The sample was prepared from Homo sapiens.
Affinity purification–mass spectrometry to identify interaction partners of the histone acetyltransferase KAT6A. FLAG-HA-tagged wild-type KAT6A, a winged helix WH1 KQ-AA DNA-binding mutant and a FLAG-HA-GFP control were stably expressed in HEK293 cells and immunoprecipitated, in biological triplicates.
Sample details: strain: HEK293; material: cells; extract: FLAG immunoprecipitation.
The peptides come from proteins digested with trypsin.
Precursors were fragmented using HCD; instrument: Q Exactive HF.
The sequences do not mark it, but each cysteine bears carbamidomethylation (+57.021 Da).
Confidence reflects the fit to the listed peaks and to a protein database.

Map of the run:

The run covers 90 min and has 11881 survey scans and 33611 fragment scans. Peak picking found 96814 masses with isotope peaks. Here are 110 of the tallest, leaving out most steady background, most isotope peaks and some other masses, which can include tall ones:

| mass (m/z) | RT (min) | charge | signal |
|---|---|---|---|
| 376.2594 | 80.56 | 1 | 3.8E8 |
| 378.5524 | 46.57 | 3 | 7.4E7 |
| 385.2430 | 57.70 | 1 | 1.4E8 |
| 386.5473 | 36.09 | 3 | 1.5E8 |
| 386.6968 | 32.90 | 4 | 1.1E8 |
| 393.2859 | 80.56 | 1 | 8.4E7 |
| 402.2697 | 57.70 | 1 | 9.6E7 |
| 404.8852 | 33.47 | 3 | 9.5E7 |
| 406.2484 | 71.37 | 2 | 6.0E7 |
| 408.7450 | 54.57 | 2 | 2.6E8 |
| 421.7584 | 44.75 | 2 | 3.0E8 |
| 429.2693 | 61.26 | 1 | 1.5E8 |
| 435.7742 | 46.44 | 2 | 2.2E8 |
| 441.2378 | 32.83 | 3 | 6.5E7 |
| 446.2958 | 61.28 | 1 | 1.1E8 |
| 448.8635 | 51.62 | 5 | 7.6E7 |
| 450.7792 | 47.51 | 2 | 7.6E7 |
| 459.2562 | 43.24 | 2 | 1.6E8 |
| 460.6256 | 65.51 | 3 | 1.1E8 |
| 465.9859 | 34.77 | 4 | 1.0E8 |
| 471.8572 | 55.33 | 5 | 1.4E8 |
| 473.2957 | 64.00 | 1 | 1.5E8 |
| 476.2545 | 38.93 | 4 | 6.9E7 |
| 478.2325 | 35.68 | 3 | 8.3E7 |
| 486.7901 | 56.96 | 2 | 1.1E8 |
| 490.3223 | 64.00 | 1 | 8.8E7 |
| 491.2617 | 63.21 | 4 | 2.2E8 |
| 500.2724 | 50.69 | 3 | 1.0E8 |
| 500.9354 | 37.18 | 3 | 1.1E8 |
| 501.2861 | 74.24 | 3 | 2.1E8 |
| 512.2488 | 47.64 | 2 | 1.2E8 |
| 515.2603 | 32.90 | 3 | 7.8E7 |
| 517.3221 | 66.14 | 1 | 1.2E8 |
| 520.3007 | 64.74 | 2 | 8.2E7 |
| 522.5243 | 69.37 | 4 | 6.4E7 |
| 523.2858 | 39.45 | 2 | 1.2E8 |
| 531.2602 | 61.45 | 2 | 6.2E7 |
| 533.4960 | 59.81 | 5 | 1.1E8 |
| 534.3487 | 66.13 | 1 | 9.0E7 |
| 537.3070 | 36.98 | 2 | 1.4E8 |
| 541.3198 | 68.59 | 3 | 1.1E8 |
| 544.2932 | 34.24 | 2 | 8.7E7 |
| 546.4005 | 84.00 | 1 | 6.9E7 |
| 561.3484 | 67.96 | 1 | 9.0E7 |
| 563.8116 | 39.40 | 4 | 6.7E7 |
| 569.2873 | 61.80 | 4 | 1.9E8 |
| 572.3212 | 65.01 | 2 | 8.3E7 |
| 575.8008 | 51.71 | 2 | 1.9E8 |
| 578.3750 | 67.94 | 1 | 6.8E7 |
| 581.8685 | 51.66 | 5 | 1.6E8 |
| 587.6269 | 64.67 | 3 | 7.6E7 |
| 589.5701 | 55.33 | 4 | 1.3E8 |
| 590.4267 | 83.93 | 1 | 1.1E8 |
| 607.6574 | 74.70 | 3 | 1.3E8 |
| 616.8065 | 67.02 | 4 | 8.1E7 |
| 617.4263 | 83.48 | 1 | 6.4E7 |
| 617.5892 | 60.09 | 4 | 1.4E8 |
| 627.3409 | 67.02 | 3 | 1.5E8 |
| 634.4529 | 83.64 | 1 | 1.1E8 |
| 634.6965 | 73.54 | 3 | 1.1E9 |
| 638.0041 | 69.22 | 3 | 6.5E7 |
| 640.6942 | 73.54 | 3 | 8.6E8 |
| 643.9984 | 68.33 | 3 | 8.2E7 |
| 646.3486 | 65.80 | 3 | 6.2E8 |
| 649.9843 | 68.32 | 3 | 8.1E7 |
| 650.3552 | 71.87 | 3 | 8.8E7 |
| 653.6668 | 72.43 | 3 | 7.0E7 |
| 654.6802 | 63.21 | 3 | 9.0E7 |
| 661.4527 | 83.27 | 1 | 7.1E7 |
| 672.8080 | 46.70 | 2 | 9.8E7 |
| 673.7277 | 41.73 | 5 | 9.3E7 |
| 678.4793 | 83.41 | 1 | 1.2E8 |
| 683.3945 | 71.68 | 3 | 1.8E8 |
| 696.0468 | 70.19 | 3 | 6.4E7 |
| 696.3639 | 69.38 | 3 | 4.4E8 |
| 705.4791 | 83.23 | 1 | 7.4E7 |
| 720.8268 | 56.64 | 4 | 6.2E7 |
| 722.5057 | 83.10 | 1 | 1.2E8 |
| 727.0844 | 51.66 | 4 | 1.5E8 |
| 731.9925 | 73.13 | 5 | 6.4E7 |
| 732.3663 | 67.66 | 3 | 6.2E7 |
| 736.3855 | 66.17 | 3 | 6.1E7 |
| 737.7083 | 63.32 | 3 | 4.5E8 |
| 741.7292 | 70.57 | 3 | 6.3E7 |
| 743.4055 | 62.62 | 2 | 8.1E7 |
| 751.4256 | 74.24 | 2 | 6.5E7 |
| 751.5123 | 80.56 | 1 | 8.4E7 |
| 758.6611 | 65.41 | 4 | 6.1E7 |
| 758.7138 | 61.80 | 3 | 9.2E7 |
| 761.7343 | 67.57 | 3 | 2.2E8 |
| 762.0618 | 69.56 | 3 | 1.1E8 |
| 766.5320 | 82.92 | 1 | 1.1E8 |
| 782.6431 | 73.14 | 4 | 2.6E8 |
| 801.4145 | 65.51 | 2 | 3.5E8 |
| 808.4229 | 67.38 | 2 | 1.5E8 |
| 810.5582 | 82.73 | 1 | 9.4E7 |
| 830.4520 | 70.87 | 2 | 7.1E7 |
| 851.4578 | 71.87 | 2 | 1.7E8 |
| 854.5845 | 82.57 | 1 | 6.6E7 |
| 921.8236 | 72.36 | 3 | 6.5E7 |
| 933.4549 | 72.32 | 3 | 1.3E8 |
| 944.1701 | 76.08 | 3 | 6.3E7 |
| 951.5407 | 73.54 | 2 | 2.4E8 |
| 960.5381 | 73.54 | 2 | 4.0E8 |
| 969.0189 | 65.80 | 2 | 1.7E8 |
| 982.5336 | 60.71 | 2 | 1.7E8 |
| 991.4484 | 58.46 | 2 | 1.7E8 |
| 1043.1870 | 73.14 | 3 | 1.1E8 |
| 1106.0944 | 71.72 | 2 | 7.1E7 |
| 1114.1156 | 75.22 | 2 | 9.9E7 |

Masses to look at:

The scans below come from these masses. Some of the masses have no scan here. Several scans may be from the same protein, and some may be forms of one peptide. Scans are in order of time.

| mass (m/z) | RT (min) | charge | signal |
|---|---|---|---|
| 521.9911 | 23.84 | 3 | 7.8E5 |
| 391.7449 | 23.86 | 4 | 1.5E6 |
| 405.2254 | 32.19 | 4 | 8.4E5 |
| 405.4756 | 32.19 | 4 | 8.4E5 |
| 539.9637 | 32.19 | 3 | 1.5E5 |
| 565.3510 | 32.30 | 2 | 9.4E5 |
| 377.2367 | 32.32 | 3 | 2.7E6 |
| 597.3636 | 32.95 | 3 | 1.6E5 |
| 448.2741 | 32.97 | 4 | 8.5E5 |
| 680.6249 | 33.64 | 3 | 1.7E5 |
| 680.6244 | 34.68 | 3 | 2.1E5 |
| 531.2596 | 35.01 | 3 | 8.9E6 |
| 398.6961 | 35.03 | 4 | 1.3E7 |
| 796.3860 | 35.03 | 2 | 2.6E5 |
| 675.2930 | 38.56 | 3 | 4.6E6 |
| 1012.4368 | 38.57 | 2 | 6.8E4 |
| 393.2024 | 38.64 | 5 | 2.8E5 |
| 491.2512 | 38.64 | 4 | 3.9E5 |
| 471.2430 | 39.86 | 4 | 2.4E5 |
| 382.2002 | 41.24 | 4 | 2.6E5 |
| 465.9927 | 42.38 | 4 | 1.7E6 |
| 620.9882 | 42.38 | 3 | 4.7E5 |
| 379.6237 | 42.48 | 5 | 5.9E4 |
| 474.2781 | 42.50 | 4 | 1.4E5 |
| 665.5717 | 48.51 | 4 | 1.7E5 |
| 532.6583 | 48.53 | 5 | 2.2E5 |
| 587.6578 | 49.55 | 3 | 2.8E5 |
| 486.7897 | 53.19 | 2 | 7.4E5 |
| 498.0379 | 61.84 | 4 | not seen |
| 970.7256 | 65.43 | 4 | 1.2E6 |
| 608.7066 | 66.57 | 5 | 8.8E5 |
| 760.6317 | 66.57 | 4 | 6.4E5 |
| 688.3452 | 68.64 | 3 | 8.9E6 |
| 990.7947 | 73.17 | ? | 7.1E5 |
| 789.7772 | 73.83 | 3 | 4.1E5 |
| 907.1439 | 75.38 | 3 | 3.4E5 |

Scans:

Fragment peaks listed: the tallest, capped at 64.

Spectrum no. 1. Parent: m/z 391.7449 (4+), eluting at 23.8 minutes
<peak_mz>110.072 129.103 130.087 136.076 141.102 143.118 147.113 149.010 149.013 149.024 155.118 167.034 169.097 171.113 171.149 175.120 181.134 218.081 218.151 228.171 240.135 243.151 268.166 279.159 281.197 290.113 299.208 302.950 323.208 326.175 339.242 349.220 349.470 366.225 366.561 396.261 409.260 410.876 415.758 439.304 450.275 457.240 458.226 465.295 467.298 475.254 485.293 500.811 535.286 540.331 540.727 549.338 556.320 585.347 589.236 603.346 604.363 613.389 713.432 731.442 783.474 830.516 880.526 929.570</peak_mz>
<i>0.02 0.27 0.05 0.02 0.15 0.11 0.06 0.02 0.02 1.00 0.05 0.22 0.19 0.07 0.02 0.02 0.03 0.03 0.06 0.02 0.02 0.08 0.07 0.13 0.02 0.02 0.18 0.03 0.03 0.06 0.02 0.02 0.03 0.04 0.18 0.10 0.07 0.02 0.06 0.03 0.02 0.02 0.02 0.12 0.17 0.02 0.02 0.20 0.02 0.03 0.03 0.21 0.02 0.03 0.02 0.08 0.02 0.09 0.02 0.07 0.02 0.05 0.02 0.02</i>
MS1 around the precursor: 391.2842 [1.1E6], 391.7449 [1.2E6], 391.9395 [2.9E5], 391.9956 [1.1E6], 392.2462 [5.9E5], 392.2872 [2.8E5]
Marked peaks: 129.103 (y1-18), 549.338 (y10^2), 500.811 (y9^2), 169.097 (int(AP)), 366.561 (y10^3), 299.208 (b3), 467.298 (b5), 141.102 (b3-18^2), 465.295 (y8^2), 143.118 (int(VA-28)), 396.261 (b4), 603.346 (y5), 731.442 (y6), 268.166 (int(VAP)), 171.113 (int(VA)), 147.113 (y1), 415.758 (y7^2), 218.151 (y2), 830.516 (y7), 130.087 (y1-17), 366.225 (y6^2), 540.331 (y10-18^2), 439.304 (a5), 240.135 (int(APA)), 228.171 (b2), 475.254 (y4), 457.240 (y4-18), 281.197 (b3-18), 458.226 (y4-17), 713.432 (y6-18), 450.275 (b5-17)
Proposed peptides:
  KVAPAPAVVKKQEAK (0.99)

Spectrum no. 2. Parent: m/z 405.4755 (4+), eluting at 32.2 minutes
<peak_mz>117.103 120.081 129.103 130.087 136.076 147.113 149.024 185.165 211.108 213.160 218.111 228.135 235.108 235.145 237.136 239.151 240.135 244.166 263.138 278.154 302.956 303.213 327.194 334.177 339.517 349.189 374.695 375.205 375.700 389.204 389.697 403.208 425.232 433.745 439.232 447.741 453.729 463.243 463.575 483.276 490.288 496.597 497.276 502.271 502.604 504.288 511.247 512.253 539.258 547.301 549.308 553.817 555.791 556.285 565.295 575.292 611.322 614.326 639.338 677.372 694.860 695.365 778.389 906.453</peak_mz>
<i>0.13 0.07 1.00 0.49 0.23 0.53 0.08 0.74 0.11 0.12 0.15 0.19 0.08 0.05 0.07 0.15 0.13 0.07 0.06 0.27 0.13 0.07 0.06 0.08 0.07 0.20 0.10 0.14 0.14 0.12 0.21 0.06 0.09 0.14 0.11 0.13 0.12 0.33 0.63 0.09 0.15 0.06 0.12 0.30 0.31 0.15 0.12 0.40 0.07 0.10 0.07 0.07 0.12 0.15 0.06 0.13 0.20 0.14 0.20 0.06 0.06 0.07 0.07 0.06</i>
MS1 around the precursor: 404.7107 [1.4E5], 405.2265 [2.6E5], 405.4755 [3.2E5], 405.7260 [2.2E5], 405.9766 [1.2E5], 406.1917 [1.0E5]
Marked peaks: 129.103 (y1-18), 185.165 (a2), 147.113 (y1), 130.087 (y1-17), 512.253 (y4), 502.604 (y13^3 isotope), 502.271 (y13^3), 278.154 (y2), 136.076 (Imm-Y), 349.189 (y3), 639.338 (y11^2), 611.322 (y5), 228.135 (int(VQ)), 504.288 (b9^2), 575.292 (y10^2), 453.729 (y8^2), 213.160 (b2), 511.247 (y9^2), 374.695 (y6^2), 334.177 (int(VYA)), 235.108 (int(YA)), 553.817 (b10^2), 237.136 (int(HV)), 695.365 (y12-17^2 isotope), 263.138 (int(VY)), 403.208 (y7^2), 906.453 (y8), 694.860 (y12-17^2), 235.145 (int(VY-28))
Proposed peptides:
  LVQKKDTGHVYAMK selected as M+1 (0.99)

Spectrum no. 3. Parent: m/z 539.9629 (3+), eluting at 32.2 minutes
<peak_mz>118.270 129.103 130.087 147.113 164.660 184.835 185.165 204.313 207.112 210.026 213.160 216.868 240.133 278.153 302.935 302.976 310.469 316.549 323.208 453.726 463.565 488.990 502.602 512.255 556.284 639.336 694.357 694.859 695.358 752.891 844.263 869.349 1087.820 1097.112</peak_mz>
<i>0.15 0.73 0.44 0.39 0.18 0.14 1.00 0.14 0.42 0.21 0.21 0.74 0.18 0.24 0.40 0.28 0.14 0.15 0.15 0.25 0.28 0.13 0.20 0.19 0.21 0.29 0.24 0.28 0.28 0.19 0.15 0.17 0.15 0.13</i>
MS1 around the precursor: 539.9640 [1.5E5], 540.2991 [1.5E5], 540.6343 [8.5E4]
Marked peaks: 185.165 (a2), 129.103 (y1-18), 130.087 (y1-17), 147.113 (y1), 639.336 (y11^2), 695.358 (y12-17^2 isotope), 694.859 (y12-17^2), 453.726 (y8^2), 278.153 (y2), 694.357 (y12-18^2), 213.160 (b2), 512.255 (y4), 323.208 (b3-18)
Proposed peptides:
  LVQKKDTGHVYAMK (0.99)

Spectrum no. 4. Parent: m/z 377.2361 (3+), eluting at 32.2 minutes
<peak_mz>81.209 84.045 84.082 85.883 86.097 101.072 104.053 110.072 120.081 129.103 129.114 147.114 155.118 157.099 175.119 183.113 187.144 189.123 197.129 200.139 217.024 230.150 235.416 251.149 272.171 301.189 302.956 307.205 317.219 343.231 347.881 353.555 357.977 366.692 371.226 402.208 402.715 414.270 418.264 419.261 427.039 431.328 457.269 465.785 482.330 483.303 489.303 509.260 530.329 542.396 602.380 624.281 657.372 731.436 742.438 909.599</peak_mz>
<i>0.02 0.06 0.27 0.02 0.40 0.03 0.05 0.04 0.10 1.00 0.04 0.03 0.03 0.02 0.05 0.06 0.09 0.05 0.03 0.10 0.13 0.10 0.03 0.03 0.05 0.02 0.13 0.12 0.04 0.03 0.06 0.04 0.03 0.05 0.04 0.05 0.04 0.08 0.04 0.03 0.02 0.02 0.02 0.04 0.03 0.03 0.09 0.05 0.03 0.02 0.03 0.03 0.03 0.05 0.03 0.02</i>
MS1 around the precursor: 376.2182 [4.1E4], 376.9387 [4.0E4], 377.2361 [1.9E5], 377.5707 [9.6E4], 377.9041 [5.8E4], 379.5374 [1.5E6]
Marked peaks: 86.097 (Imm-L/I), 84.082 (Imm-K-17), 200.139 (b2), 489.303 (y5), 414.270 (int(LATK)), 183.113 (b2-17), 84.045 (Imm-E-18), 189.123 (y2), 731.436 (y7), 418.264 (y4), 465.785 (y9^2), 317.219 (y3), 353.555 (y10^3), 371.226 (int(KEL)), 602.380 (y6), 343.231 (int(TKL)), 301.189 (int(ATK)), 457.269 (y9-17^2)
Proposed peptides:
  AKAKELATKLG (0.99)

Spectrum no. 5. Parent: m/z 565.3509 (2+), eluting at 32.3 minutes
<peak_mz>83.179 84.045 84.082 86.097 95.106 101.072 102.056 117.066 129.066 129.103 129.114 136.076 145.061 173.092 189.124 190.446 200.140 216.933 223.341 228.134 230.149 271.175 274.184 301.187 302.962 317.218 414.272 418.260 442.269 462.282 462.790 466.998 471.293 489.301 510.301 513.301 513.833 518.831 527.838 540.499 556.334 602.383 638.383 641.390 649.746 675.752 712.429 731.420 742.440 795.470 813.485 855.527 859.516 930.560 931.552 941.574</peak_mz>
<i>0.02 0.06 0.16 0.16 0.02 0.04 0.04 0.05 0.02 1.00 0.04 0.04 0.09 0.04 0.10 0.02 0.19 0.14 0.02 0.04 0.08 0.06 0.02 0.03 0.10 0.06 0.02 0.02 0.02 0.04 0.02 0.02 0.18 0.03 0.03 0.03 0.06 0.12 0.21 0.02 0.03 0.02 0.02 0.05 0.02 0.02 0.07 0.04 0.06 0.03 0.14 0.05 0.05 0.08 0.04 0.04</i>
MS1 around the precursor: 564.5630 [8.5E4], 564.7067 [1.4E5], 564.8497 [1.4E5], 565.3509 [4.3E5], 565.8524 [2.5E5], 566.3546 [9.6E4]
The same neutral mass as scan 4, in a different charge state and at about the same time. The peaks in common include scan 4's b2, y2, y3, y4, y5, y6 and y7.
Marked peaks: 527.838 (b10^2), 200.140 (b2), 471.293 (b9^2), 84.082 (Imm-K-17), 86.097 (Imm-L/I), 813.485 (b8), 518.831 (b10-18^2), 189.124 (y2), 230.149 (int(TK)), 930.560 (y9), 712.429 (b7), 84.045 (Imm-E-18), 317.218 (y3), 271.175 (b3), 641.390 (b6), 859.516 (y8), 462.282 (b9-18^2), 173.092 (int(AT)), 102.056 (Imm-E), 941.574 (b9), 731.420 (y7), 795.470 (b8-18), 489.301 (y5), 556.334 (parent-18^2), 510.301 (b5-18), 301.187 (int(ATK)), 602.383 (y6), 414.272 (int(LATK)), 418.260 (y4)
Proposed peptides:
  AKAKELATKLG (0.99)

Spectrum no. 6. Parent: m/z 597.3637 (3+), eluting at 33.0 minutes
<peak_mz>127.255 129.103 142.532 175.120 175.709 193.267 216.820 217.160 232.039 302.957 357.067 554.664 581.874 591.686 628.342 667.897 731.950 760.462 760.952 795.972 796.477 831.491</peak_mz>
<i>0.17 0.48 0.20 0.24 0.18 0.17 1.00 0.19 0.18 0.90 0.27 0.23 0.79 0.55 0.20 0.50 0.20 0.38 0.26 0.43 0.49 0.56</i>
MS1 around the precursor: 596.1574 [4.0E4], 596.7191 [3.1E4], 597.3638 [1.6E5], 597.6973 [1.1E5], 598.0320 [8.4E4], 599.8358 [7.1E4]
Marked peaks: 581.874 (y10^2), 831.491 (y16^2), 591.686 (parent-17^3), 667.897 (y12^2), 796.477 (y15^2 isotope), 795.972 (y15^2), 760.462 (y14^2), 175.120 (y1), 554.664 (y16^3), 628.342 (b7), 731.950 (y13^2)
Proposed peptides:
  KAAGKGDVPTKRPPVLR (0.90)

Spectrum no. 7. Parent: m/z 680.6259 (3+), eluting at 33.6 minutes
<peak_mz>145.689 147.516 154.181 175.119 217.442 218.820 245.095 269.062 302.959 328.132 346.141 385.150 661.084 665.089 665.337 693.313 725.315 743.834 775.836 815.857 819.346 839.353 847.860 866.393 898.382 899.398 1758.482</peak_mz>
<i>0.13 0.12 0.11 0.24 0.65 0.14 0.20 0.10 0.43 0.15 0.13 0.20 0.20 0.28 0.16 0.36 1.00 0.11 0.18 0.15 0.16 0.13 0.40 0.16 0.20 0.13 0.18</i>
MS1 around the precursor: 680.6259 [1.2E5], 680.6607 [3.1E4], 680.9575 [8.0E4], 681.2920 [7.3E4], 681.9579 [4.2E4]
Marked peaks: 725.315 (y12^2), 847.860 (y15^2), 693.313 (y12-64^2), 175.119 (y1), 245.095 (b2), 385.150 (b4-18), 898.382 (y16^2), 775.836 (y13^2), 819.346 (y14^2), 328.132 (b3-18), 815.857 (y15-64^2), 346.141 (b3), 839.353 (y15-17^2), 743.834 (y13-64^2)
Proposed peptides:
  (ac)-AMTGSTPCSSM(ox)SNHTKER (0.90)

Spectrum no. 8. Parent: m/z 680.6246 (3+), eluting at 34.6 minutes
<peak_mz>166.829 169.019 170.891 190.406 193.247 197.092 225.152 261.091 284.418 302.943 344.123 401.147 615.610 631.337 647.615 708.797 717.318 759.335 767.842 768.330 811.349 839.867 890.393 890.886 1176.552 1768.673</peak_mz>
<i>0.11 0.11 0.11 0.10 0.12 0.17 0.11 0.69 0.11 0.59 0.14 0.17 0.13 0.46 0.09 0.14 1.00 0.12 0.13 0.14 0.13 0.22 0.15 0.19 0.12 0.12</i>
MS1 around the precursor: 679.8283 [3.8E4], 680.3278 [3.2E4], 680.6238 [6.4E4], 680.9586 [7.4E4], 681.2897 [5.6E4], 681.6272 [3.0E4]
Marked peaks: 717.318 (y12^2), 261.091 (b2), 839.867 (y15^2), 890.886 (y16^2 isotope), 401.147 (b4-18), 197.092 (b2-64), 890.393 (y16^2), 767.842 (y13^2), 1176.552 (y10), 759.335 (y13-17^2)
Proposed peptides:
  (ac)-AM(ox)TGSTPCSSMSNHTKER (0.90)

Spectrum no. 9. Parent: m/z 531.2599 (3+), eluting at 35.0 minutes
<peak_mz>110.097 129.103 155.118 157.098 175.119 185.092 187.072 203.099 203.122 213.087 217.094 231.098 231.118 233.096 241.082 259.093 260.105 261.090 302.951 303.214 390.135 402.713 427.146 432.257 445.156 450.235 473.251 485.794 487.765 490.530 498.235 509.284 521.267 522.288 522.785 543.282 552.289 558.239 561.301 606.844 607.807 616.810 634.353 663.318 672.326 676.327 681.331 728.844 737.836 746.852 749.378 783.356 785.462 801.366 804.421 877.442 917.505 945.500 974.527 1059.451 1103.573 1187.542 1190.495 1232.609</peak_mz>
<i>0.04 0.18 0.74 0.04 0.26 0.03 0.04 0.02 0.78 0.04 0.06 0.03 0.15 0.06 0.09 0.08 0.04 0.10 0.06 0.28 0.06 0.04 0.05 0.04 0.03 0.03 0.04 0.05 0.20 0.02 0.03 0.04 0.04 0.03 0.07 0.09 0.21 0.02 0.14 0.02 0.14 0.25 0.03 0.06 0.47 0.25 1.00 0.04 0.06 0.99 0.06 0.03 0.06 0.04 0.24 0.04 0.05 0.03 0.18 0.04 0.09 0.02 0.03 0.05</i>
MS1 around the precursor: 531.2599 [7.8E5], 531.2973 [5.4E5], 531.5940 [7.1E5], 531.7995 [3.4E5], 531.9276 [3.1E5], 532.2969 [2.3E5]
Marked peaks: 681.331 (y11^2), 746.852 (y12^2), 203.122 (a2), 672.326 (y11-18^2), 303.214 (y2), 175.119 (y1), 676.327 (y5), 616.810 (y10^2), 804.421 (y6), 552.289 (y9^2), 487.765 (y8^2), 974.527 (y8), 231.118 (b2), 607.807 (y10-18^2), 561.301 (y4), 261.090 (int(ME)), 1103.573 (y9), 241.082 (int(EE-18)), 259.093 (int(EE)), 233.096 (int(ME-28)), 390.135 (int(MEE)), 1232.609 (y10), 917.505 (y7), 432.257 (y3), 402.713 (y6^2), 187.072 (int(EG)), 498.235 (y12^3), 445.156 (int(EEEG)), 231.098 (int(EE-28))
Proposed peptides:
  VMEEEGLKDEEKR (0.99)

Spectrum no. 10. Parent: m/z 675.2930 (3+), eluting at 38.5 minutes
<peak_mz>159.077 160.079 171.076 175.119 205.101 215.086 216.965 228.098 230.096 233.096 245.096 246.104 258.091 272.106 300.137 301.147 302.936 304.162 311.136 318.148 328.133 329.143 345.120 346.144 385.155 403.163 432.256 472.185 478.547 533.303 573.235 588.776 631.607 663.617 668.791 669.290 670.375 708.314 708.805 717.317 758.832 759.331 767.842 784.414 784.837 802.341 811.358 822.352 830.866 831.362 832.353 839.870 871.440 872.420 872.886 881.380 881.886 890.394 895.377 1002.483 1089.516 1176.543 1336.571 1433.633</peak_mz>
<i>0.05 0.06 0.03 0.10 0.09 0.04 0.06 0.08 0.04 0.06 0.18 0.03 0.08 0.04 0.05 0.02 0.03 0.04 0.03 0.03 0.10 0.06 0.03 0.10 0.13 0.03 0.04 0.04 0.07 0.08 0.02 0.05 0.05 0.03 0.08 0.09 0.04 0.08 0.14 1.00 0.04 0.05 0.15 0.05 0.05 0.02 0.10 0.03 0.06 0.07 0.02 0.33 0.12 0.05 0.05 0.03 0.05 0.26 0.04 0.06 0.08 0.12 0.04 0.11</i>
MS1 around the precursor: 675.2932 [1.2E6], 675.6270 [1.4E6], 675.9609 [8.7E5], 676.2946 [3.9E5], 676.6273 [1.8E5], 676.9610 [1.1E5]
Relative to scan 8, this peptide measures about 15.99 Da lighter. The peaks in common include scan 8's y10, y12^2, y13^2, y15^2 and y16^2. Shifted by that mass: that scan's b2 to 245.096.
Marked peaks: 717.317 (y12^2), 839.870 (y15^2), 890.394 (y16^2), 245.096 (b2), 767.842 (y13^2), 708.805 (y12-17^2), 385.155 (b4-18), 1176.543 (y10), 871.440 (y7), 1433.633 (y12), 175.119 (y1), 811.358 (y14^2), 328.133 (b3-18), 346.144 (b3), 205.101 (int(MT-28)), 669.290 (parent-18^3), 668.791 (y11^2), 258.091 (int(PC)), 708.314 (y12-18^2), 1089.516 (y9), 533.303 (y4), 831.362 (y15-17^2), 1002.483 (y8), 233.096 (int(MT)), 830.866 (y15-18^2), 588.776 (y10^2), 759.331 (y13-17^2), 159.077 (int(TG)), 881.886 (y16-17^2), 784.414 (y6), 304.162 (y2), 1336.571 (y11), 215.086 (int(MT-18)), 432.256 (y3), 230.096 (int(PC-28)), 472.185 (b5-18), 758.832 (y13-18^2), 881.380 (y16-18^2), 318.148 (a3), 403.163 (b4), 573.235 (b6-18)
Proposed peptides:
  (ac)-AMTGSTPCSSMSNHTKER (0.99)

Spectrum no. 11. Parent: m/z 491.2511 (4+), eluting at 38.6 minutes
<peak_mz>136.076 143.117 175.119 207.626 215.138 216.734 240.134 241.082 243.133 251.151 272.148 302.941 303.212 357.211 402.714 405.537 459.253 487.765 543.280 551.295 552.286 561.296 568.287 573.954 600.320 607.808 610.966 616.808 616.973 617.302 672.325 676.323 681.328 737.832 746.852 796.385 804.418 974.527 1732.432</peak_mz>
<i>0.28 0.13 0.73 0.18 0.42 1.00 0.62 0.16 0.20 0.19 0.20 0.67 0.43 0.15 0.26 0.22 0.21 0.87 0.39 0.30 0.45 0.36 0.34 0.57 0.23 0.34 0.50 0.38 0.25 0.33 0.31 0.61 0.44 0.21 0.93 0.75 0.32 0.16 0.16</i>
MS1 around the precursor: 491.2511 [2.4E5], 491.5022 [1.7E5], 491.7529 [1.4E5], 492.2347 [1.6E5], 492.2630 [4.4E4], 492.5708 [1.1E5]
Relative to scan 9, the neutral mass is about 370.22 Da heavier. Shared peaks include scan 9's y6, y6^2, y8, y8^2, y9^2, y10^2, y11^2 and y12^2.
Marked peaks: 746.852 (y12^2), 487.765 (y8^2), 796.385 (y13^2), 175.119 (y1), 676.323 (y5), 573.954 (y14^3), 552.286 (y9^2), 681.328 (y11^2), 303.212 (y2), 215.138 (a2), 543.280 (y4-18), 616.808 (y10^2), 561.296 (y4), 607.808 (y10-18^2), 617.302 (y15^3 isotope), 804.418 (y6), 672.325 (y11-18^2), 402.714 (y6^2), 616.973 (y15^3), 459.253 (y7^2), 243.133 (b2), 272.148 (y4-18^2), 207.626 (y3-18^2), 974.527 (y8), 357.211 (int(EKV))
Proposed peptides:
  LEKVMEEEGLKDEEKR (0.99)

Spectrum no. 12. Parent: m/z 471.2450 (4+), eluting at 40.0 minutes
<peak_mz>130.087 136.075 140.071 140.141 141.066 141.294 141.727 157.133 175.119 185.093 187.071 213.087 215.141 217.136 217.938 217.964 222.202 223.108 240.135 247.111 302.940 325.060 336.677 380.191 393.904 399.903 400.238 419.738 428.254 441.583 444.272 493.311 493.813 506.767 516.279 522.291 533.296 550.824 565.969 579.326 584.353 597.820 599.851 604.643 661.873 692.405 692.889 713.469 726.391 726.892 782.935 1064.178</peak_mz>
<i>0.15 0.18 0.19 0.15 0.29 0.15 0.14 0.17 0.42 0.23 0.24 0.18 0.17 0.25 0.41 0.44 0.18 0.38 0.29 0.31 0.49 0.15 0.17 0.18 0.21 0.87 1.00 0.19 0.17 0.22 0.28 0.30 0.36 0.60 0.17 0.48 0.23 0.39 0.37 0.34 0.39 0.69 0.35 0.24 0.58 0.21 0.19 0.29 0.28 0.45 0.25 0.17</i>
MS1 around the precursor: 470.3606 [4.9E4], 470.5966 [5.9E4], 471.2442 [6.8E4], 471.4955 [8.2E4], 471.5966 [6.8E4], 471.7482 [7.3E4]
Marked peaks: 597.820 (y10^2), 661.873 (y11^2), 522.291 (y13^3), 726.892 (y12^2 isotope), 175.119 (y1), 565.969 (y14^3), 726.391 (y12^2), 782.935 (y13^2), 187.071 (b2), 533.296 (y9^2), 441.583 (y11^3), 419.738 (y7^2)
Proposed peptides:
  ADMLEKEQVGHIRAER (0.99)

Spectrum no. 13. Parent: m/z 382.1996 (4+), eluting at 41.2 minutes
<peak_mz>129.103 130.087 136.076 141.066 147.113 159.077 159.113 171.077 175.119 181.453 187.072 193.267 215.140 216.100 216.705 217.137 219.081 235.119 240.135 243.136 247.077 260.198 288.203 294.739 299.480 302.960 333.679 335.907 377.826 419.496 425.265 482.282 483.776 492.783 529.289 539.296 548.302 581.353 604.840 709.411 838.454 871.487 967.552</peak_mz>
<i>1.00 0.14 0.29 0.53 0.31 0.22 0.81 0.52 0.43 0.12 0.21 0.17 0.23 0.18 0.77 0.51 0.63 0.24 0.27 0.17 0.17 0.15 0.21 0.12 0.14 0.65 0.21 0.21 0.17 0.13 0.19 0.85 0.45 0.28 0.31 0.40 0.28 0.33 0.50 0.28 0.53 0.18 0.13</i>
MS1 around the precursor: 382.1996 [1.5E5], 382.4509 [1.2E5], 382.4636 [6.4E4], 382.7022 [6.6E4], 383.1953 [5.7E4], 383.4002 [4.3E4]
Relative to scan 12, the neutral mass is about 356.18 Da lighter. The peaks in common include scan 12's b2 and y1. Moved by the same mass, divided by the ion's charge: that scan's y11^2 to 483.776 (y8^2 here), y12^2 to 548.302 (y9^2 here), y13^2 to 604.840 (y10^2 here).
Marked peaks: 482.282 (y4), 838.454 (y7), 604.840 (y10^2), 483.776 (y8^2), 175.119 (y1), 539.296 (y9-18^2), 581.353 (y5), 709.411 (y6), 548.302 (y9^2), 159.077 (a2), 288.203 (y2), 187.072 (b2), 425.265 (y3)
Proposed peptides:
  ADMLEKEQVGHIR (0.99)

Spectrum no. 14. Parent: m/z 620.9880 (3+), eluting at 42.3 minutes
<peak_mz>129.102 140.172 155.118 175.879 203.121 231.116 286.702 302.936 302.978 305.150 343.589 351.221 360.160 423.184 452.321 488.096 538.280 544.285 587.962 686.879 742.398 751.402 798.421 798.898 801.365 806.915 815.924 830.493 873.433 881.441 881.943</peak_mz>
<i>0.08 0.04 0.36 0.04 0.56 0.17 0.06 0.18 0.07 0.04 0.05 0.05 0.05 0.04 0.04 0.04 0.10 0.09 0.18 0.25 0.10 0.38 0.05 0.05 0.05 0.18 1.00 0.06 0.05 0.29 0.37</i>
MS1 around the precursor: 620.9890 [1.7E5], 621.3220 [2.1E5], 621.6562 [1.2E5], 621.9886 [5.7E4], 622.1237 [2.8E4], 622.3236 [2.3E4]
Compared with scan 9, this peptide measures about 269.18 Da heavier. Recurring here: that scan's b2. Shifted by that mass, divided by the ion's charge: that scan's y4 to 830.493 (y6 here), y9^2 to 686.879 (y11^2 here), y10^2 to 751.402 (y12^2 here), y11^2 to 815.924 (y13^2 here), y12^2 to 881.441 (y14^2 here).
Marked peaks: 815.924 (y13^2), 203.121 (a2), 751.402 (y12^2), 881.943 (y14^2 isotope), 881.441 (y14^2), 686.879 (y11^2), 806.915 (y13-18^2), 587.962 (y14^3), 231.116 (b2), 742.398 (y12-18^2), 544.285 (y13^3), 830.493 (y6), 286.702 (y4^2), 360.160 (b3), 351.221 (y5^2)
Proposed peptides:
  VMEEEGLKDEEKRLR (0.99)

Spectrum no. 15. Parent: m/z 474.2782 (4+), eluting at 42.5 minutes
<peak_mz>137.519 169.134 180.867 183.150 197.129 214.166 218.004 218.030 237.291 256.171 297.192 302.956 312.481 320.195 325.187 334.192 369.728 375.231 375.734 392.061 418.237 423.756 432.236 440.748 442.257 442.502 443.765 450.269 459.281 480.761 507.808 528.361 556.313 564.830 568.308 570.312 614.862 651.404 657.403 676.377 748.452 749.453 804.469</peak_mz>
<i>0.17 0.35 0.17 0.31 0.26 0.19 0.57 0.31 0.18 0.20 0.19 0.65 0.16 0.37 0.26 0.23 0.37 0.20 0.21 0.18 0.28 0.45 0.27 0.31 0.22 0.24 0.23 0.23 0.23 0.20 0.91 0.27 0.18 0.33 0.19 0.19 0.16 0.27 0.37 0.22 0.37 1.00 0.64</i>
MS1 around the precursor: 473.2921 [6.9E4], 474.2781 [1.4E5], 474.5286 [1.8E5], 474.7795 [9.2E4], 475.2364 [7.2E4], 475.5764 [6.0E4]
Marked peaks: 507.808 (y8^2), 804.469 (y6), 657.403 (y5), 564.830 (y9^2), 440.748 (b8^2), 528.361 (y4), 432.236 (b8-17^2), 325.187 (b6-18^2), 459.281 (y7^2), 334.192 (b6^2), 480.761 (b9-17^2), 256.171 (y4-17^2), 568.308 (b5), 556.313 (y9-17^2)
Proposed peptides:
  (pyro)-QEAKKVVNPLFEKRPK (0.99)

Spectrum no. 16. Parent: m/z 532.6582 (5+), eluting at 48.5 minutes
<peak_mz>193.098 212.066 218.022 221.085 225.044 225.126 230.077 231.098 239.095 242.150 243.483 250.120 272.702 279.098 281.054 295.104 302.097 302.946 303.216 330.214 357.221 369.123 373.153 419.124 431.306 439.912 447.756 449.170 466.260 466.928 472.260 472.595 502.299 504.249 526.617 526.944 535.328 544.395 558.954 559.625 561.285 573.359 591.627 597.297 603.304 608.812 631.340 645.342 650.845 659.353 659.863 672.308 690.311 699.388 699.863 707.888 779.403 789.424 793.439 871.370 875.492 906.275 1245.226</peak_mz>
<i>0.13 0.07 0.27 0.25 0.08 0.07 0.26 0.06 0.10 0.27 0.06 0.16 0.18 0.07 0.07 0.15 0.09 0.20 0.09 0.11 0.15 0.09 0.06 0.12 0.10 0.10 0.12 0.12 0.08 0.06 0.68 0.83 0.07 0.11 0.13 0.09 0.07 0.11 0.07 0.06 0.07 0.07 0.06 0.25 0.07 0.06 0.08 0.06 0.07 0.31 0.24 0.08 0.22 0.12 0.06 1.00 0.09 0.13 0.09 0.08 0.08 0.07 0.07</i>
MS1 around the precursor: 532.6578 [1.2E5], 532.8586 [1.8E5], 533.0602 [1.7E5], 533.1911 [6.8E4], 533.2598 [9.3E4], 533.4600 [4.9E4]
Marked peaks: 707.888 (y12^2), 472.595 (y12^3 isotope), 472.260 (y12^3), 659.353 (y11^2), 242.150 (b2), 230.077 (int(DN)), 690.311 (b6), 272.702 (y4^2), 789.424 (y13^2), 526.617 (y13^3), 449.170 (int(FDEG)), 544.395 (y4), 330.214 (y5^2), 504.249 (b4), 439.912 (y11^3), 431.306 (y3), 302.097 (int(DEG)), 303.216 (y2), 672.308 (b6-18), 875.492 (y7), 225.126 (b2-17), 502.299 (y8^2), 279.098 (int(YD)), 650.845 (y11-17^2)
Proposed peptides:
  IQFDEGYDNYPGQEKTDDLKKR (0.99)

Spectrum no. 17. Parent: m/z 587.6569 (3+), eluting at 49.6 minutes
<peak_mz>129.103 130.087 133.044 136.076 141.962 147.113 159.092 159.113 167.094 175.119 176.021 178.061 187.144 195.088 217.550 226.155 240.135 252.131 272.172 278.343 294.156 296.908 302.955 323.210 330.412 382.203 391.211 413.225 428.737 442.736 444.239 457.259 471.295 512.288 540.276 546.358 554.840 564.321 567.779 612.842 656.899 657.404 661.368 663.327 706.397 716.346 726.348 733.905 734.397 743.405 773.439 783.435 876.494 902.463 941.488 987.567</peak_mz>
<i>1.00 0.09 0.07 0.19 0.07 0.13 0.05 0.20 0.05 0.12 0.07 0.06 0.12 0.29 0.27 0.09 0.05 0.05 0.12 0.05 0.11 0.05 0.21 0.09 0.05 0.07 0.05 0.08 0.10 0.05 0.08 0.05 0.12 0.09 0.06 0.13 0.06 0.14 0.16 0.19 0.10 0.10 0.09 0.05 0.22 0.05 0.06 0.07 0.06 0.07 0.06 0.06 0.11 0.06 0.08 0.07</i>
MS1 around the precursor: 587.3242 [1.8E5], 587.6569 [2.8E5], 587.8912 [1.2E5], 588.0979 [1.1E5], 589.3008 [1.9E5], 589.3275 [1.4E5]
Marked peaks: 129.103 (y1-18), 195.088 (b2), 706.397 (y6), 546.358 (y5), 147.113 (y1), 876.494 (y8), 294.156 (b3), 130.087 (y1-17), 512.288 (y9^2), 941.488 (b9), 133.044 (Imm-C(cam)), 733.905 (y13^2), 783.435 (y14^2), 167.094 (a2), 442.736 (b8^2)
Proposed peptides:
  GHVKLSDFGLCTGLKK selected as M+1 (0.99)

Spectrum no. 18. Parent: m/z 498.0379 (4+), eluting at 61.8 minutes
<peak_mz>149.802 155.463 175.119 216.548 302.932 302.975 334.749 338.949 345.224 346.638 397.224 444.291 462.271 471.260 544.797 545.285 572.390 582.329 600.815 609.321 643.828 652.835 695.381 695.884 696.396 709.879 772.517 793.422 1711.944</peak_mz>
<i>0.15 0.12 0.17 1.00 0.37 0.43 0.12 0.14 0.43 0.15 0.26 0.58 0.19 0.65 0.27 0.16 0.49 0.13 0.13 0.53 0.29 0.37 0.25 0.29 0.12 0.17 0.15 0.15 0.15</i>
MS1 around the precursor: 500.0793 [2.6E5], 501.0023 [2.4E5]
Marked peaks: 471.260 (b8^2), 444.291 (y4), 609.321 (b10^2), 572.390 (y5), 345.224 (y3), 652.835 (b11^2), 643.828 (b11-18^2), 544.797 (b9^2), 397.224 (b3-17), 175.119 (y1), 772.517 (y7), 600.815 (b10-17^2), 582.329 (y10^2)
Proposed peptides:
  RTRLGLEDFESLKVIGR (0.99)

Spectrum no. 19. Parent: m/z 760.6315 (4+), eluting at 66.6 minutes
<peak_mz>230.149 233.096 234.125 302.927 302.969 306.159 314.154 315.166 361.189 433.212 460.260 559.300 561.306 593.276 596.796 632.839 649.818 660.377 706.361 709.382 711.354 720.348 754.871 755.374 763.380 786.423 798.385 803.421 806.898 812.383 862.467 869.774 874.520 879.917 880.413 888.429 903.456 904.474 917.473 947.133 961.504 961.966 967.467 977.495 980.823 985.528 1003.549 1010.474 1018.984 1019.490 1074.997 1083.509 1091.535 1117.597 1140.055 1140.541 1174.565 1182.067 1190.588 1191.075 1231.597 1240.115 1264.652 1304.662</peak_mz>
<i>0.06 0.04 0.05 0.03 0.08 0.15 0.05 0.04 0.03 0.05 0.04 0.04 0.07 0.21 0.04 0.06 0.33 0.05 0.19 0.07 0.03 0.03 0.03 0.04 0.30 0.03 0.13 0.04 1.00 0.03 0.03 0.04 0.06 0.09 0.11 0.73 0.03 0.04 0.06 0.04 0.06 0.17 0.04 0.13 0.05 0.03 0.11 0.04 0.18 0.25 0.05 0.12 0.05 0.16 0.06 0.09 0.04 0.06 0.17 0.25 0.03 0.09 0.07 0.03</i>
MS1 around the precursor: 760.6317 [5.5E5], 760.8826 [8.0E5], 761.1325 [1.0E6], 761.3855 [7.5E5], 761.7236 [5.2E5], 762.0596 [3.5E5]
Marked peaks: 806.898 (y13^2), 888.429 (y14^2), 649.818 (y10^2), 763.380 (y12^2), 1019.490 (y16^2 isotope), 593.276 (y9^2), 706.361 (y11^2), 1018.984 (y16^2), 961.966 (y15^2), 1190.588 (y19^2), 1117.597 (b10), 306.159 (y2), 798.385 (y13-17^2), 1083.509 (y17^2), 880.413 (y14-17^2 isotope), 1003.549 (b9), 879.917 (y14-17^2), 1240.115 (y20^2), 1264.652 (b11), 561.306 (b5), 1140.055 (y18^2), 1182.067 (y19-17^2), 230.149 (int(TK)), 874.520 (b8), 632.839 (b11^2), 314.154 (b3-18), 660.377 (b6), 1074.997 (y17-17^2), 980.823 (y24^3), 433.212 (b4), 869.774 (y21^3), 460.260 (int(MTKV)), 559.300 (b10^2), 233.096 (int(TM)), 755.374 (y12-17^2 isotope), 1010.474 (y16-17^2), 315.166 (int(SNL)), 947.133 (y23^3), 903.456 (y22^3), 1231.597 (y20-17^2), 720.348 (y5), 361.189 (int(MTK)), 985.528 (b9-18), 754.871 (y12-17^2)
Proposed peptides:
  VTMTKVTLENFYSNLIAQHEEREMR (0.99)

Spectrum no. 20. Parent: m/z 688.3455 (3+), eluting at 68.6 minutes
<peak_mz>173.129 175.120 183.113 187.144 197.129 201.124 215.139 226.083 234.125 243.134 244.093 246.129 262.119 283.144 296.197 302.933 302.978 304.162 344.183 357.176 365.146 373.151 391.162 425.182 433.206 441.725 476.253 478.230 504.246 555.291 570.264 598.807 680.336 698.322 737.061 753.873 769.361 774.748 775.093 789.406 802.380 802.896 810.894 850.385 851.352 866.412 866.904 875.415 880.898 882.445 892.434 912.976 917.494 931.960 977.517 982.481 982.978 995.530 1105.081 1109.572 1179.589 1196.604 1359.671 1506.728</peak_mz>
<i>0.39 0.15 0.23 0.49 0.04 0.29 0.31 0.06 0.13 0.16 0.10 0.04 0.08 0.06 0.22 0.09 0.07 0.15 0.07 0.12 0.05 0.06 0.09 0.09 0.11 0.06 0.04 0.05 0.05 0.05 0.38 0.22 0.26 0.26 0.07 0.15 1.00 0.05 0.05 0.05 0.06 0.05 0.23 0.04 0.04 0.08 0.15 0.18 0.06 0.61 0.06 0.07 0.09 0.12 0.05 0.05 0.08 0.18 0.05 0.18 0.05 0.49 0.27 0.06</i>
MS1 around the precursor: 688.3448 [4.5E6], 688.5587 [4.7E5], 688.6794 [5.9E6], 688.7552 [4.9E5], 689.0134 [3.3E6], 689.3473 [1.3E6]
Marked peaks: 769.361 (y6), 882.445 (y7), 187.144 (int(TL-28)), 1196.604 (y10), 173.129 (a2), 570.264 (y4), 215.139 (int(TL)), 201.124 (b2), 1359.671 (y11), 680.336 (y11^2), 698.322 (y5), 810.894 (y13^2), 183.113 (b2-18), 598.807 (y10^2), 296.197 (b3-18), 995.530 (y8), 875.415 (y14^2), 1109.572 (y9), 243.134 (int(LE)), 866.904 (y14-17^2), 304.162 (y2), 175.120 (y1), 753.873 (y12^2), 234.125 (int(NF-28)), 931.960 (y15^2), 357.176 (int(LEN)), 433.206 (y3), 244.093 (int(EN)), 391.162 (int(ENF)), 425.182 (int(NFY)), 866.412 (y14-18^2), 982.978 (y16^2 isotope), 262.119 (int(NF)), 344.183 (int(TLE)), 441.725 (y7^2), 802.380 (y13-17^2), 1506.728 (y12), 226.083 (int(EN-18)), 373.151 (int(ENF-18)), 365.146 (int(YSN)), 504.246 (int(LENF)), 982.481 (y16^2), 555.291 (y9^2), 478.230 (int(YSNL)), 977.517 (y8-18), 1179.589 (y10-17), 197.129 (int(TL-18))
Proposed peptides:
  VTLENFYSNLIAQHEER (0.99)

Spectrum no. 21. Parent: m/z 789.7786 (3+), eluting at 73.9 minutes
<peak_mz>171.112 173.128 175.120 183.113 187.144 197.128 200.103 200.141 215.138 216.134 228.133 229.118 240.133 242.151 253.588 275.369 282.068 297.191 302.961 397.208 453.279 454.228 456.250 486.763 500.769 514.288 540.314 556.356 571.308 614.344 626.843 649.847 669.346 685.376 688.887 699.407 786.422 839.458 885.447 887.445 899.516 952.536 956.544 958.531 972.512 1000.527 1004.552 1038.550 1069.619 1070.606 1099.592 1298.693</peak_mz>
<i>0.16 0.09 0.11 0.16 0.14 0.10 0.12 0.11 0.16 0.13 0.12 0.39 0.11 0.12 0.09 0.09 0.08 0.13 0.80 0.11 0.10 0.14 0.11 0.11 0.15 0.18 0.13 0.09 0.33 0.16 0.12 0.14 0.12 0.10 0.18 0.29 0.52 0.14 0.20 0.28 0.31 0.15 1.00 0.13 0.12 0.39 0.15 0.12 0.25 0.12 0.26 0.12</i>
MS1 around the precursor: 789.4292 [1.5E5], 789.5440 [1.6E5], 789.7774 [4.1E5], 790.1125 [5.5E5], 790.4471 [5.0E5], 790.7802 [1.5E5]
Marked peaks: 956.544 (y10), 786.422 (y8), 1000.527 (b10), 229.118 (y2-18), 571.308 (y6), 899.516 (y9), 699.407 (y7), 887.445 (b9), 1099.592 (b11), 1069.619 (y11), 514.288 (y5), 215.138 (b2), 171.112 (int(GL)), 500.769 (b10^2), 1004.552 (b21^2), 187.144 (a2), 649.847 (b13^2), 216.134 (int(KS)), 1298.693 (b13), 200.103 (int(QA)), 242.151 (int(ALG)), 228.133 (int(VQ)), 397.208 (int(PGLE)), 200.141 (int(VQ-28)), 197.128 (b2-18)
Proposed peptides:
  TLKSGLGDDLVQALGLSKGPGLEV (0.99)

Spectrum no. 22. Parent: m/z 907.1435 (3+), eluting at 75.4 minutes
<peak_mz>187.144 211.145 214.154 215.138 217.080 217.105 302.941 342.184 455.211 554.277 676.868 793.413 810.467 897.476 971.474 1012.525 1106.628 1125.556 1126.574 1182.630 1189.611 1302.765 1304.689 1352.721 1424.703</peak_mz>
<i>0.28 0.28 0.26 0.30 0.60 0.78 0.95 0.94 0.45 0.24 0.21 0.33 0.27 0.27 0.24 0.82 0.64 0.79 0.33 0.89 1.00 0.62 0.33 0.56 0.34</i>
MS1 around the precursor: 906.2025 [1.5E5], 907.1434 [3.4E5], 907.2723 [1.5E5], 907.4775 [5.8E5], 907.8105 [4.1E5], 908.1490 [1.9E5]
Marked peaks: 1189.611 (y22^2), 342.184 (b3), 1182.630 (y11), 1012.525 (y9), 1125.556 (b10), 217.080 (int(SE)), 1352.721 (y13), 455.211 (int(PELD)), 1424.703 (b13), 793.413 (y22^3), 211.145 (int(PI)), 810.467 (y7), 676.868 (y13^2)
Proposed peptides:
  MPIPELDLSELEGLGLSDTATYKVK (0.90)

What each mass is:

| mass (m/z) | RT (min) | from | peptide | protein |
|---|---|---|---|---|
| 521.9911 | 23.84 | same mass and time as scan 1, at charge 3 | KVAPAPAVVKKQEAK | RPL7A |
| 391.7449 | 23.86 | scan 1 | KVAPAPAVVKKQEAK | RPL7A |
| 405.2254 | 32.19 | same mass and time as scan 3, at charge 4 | LVQKKDTGHVYAMK | STK38 |
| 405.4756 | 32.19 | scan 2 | LVQKKDTGHVYAMK selected as M+1 | STK38 |
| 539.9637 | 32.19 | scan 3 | LVQKKDTGHVYAMK | STK38 |
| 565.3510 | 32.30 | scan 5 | AKAKELATKLG | RPL7A |
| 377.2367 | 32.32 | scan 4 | AKAKELATKLG | RPL7A |
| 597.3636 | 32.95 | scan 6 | KAAGKGDVPTKRPPVLR | RPL7A |
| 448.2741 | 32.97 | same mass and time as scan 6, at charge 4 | KAAGKGDVPTKRPPVLR | RPL7A |
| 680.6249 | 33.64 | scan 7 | (ac)-AMTGSTPCSSM(ox)SNHTKER | STK38 |
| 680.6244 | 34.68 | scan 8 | (ac)-AM(ox)TGSTPCSSMSNHTKER | STK38 |
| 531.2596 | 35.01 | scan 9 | VMEEEGLKDEEKR | STK38 |
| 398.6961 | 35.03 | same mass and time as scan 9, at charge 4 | VMEEEGLKDEEKR | STK38 |
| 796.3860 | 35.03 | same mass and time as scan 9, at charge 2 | VMEEEGLKDEEKR | STK38 |
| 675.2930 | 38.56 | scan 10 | (ac)-AMTGSTPCSSMSNHTKER | STK38 |
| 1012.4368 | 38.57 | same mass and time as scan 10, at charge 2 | (ac)-AMTGSTPCSSMSNHTKER | STK38 |
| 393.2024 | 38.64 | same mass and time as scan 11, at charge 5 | LEKVMEEEGLKDEEKR | STK38 |
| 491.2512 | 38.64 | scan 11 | LEKVMEEEGLKDEEKR | STK38 |
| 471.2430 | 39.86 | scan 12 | ADMLEKEQVGHIRAER | STK38 |
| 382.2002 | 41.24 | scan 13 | ADMLEKEQVGHIR | STK38 |
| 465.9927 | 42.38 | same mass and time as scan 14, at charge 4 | VMEEEGLKDEEKRLR | STK38 |
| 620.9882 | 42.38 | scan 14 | VMEEEGLKDEEKRLR | STK38 |
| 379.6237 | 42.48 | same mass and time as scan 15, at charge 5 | (pyro)-QEAKKVVNPLFEKRPK | RPL7A |
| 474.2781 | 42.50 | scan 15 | (pyro)-QEAKKVVNPLFEKRPK | RPL7A |
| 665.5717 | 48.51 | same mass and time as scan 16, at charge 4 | IQFDEGYDNYPGQEKTDDLKKR | MRPS31 |
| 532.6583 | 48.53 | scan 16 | IQFDEGYDNYPGQEKTDDLKKR | MRPS31 |
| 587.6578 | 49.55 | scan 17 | GHVKLSDFGLCTGLKK selected as M+1 | STK38 (or a close relative) |
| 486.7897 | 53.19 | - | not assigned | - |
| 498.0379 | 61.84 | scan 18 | RTRLGLEDFESLKVIGR | STK38 |
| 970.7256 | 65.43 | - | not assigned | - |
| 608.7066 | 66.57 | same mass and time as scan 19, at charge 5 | VTMTKVTLENFYSNLIAQHEEREMR | STK38 |
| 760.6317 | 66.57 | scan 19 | VTMTKVTLENFYSNLIAQHEEREMR | STK38 |
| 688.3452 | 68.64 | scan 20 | VTLENFYSNLIAQHEER | STK38 |
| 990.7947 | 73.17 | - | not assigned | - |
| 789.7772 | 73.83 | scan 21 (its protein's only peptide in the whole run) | TLKSGLGDDLVQALGLSKGPGLEV | FHOD1 (rests on one peptide) |
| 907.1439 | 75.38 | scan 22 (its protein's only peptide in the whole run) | MPIPELDLSELEGLGLSDTATYKVK | MLLT11 (rests on one peptide) |

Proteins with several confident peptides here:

- Scans 1, 4, 5, 6 and 15: 4 peptides of Large ribosomal subunit protein eL8 (RPL7A, P62424). These scans cover residues 11-37, 121-137 and 256-266 of its 266 residues.
- Scans 2, 3, 7, 8, 9, 10, 11, 12, 13, 14, 17, 18, 19 and 20: 11 peptides of Serine/threonine-protein kinase 38 (STK38, Q15208). These scans cover residues 2-44, 48-65, 81-97, 105-118, 123-138 and 224-239 of its 465 residues. 1 of the peptides could also come from a close relative.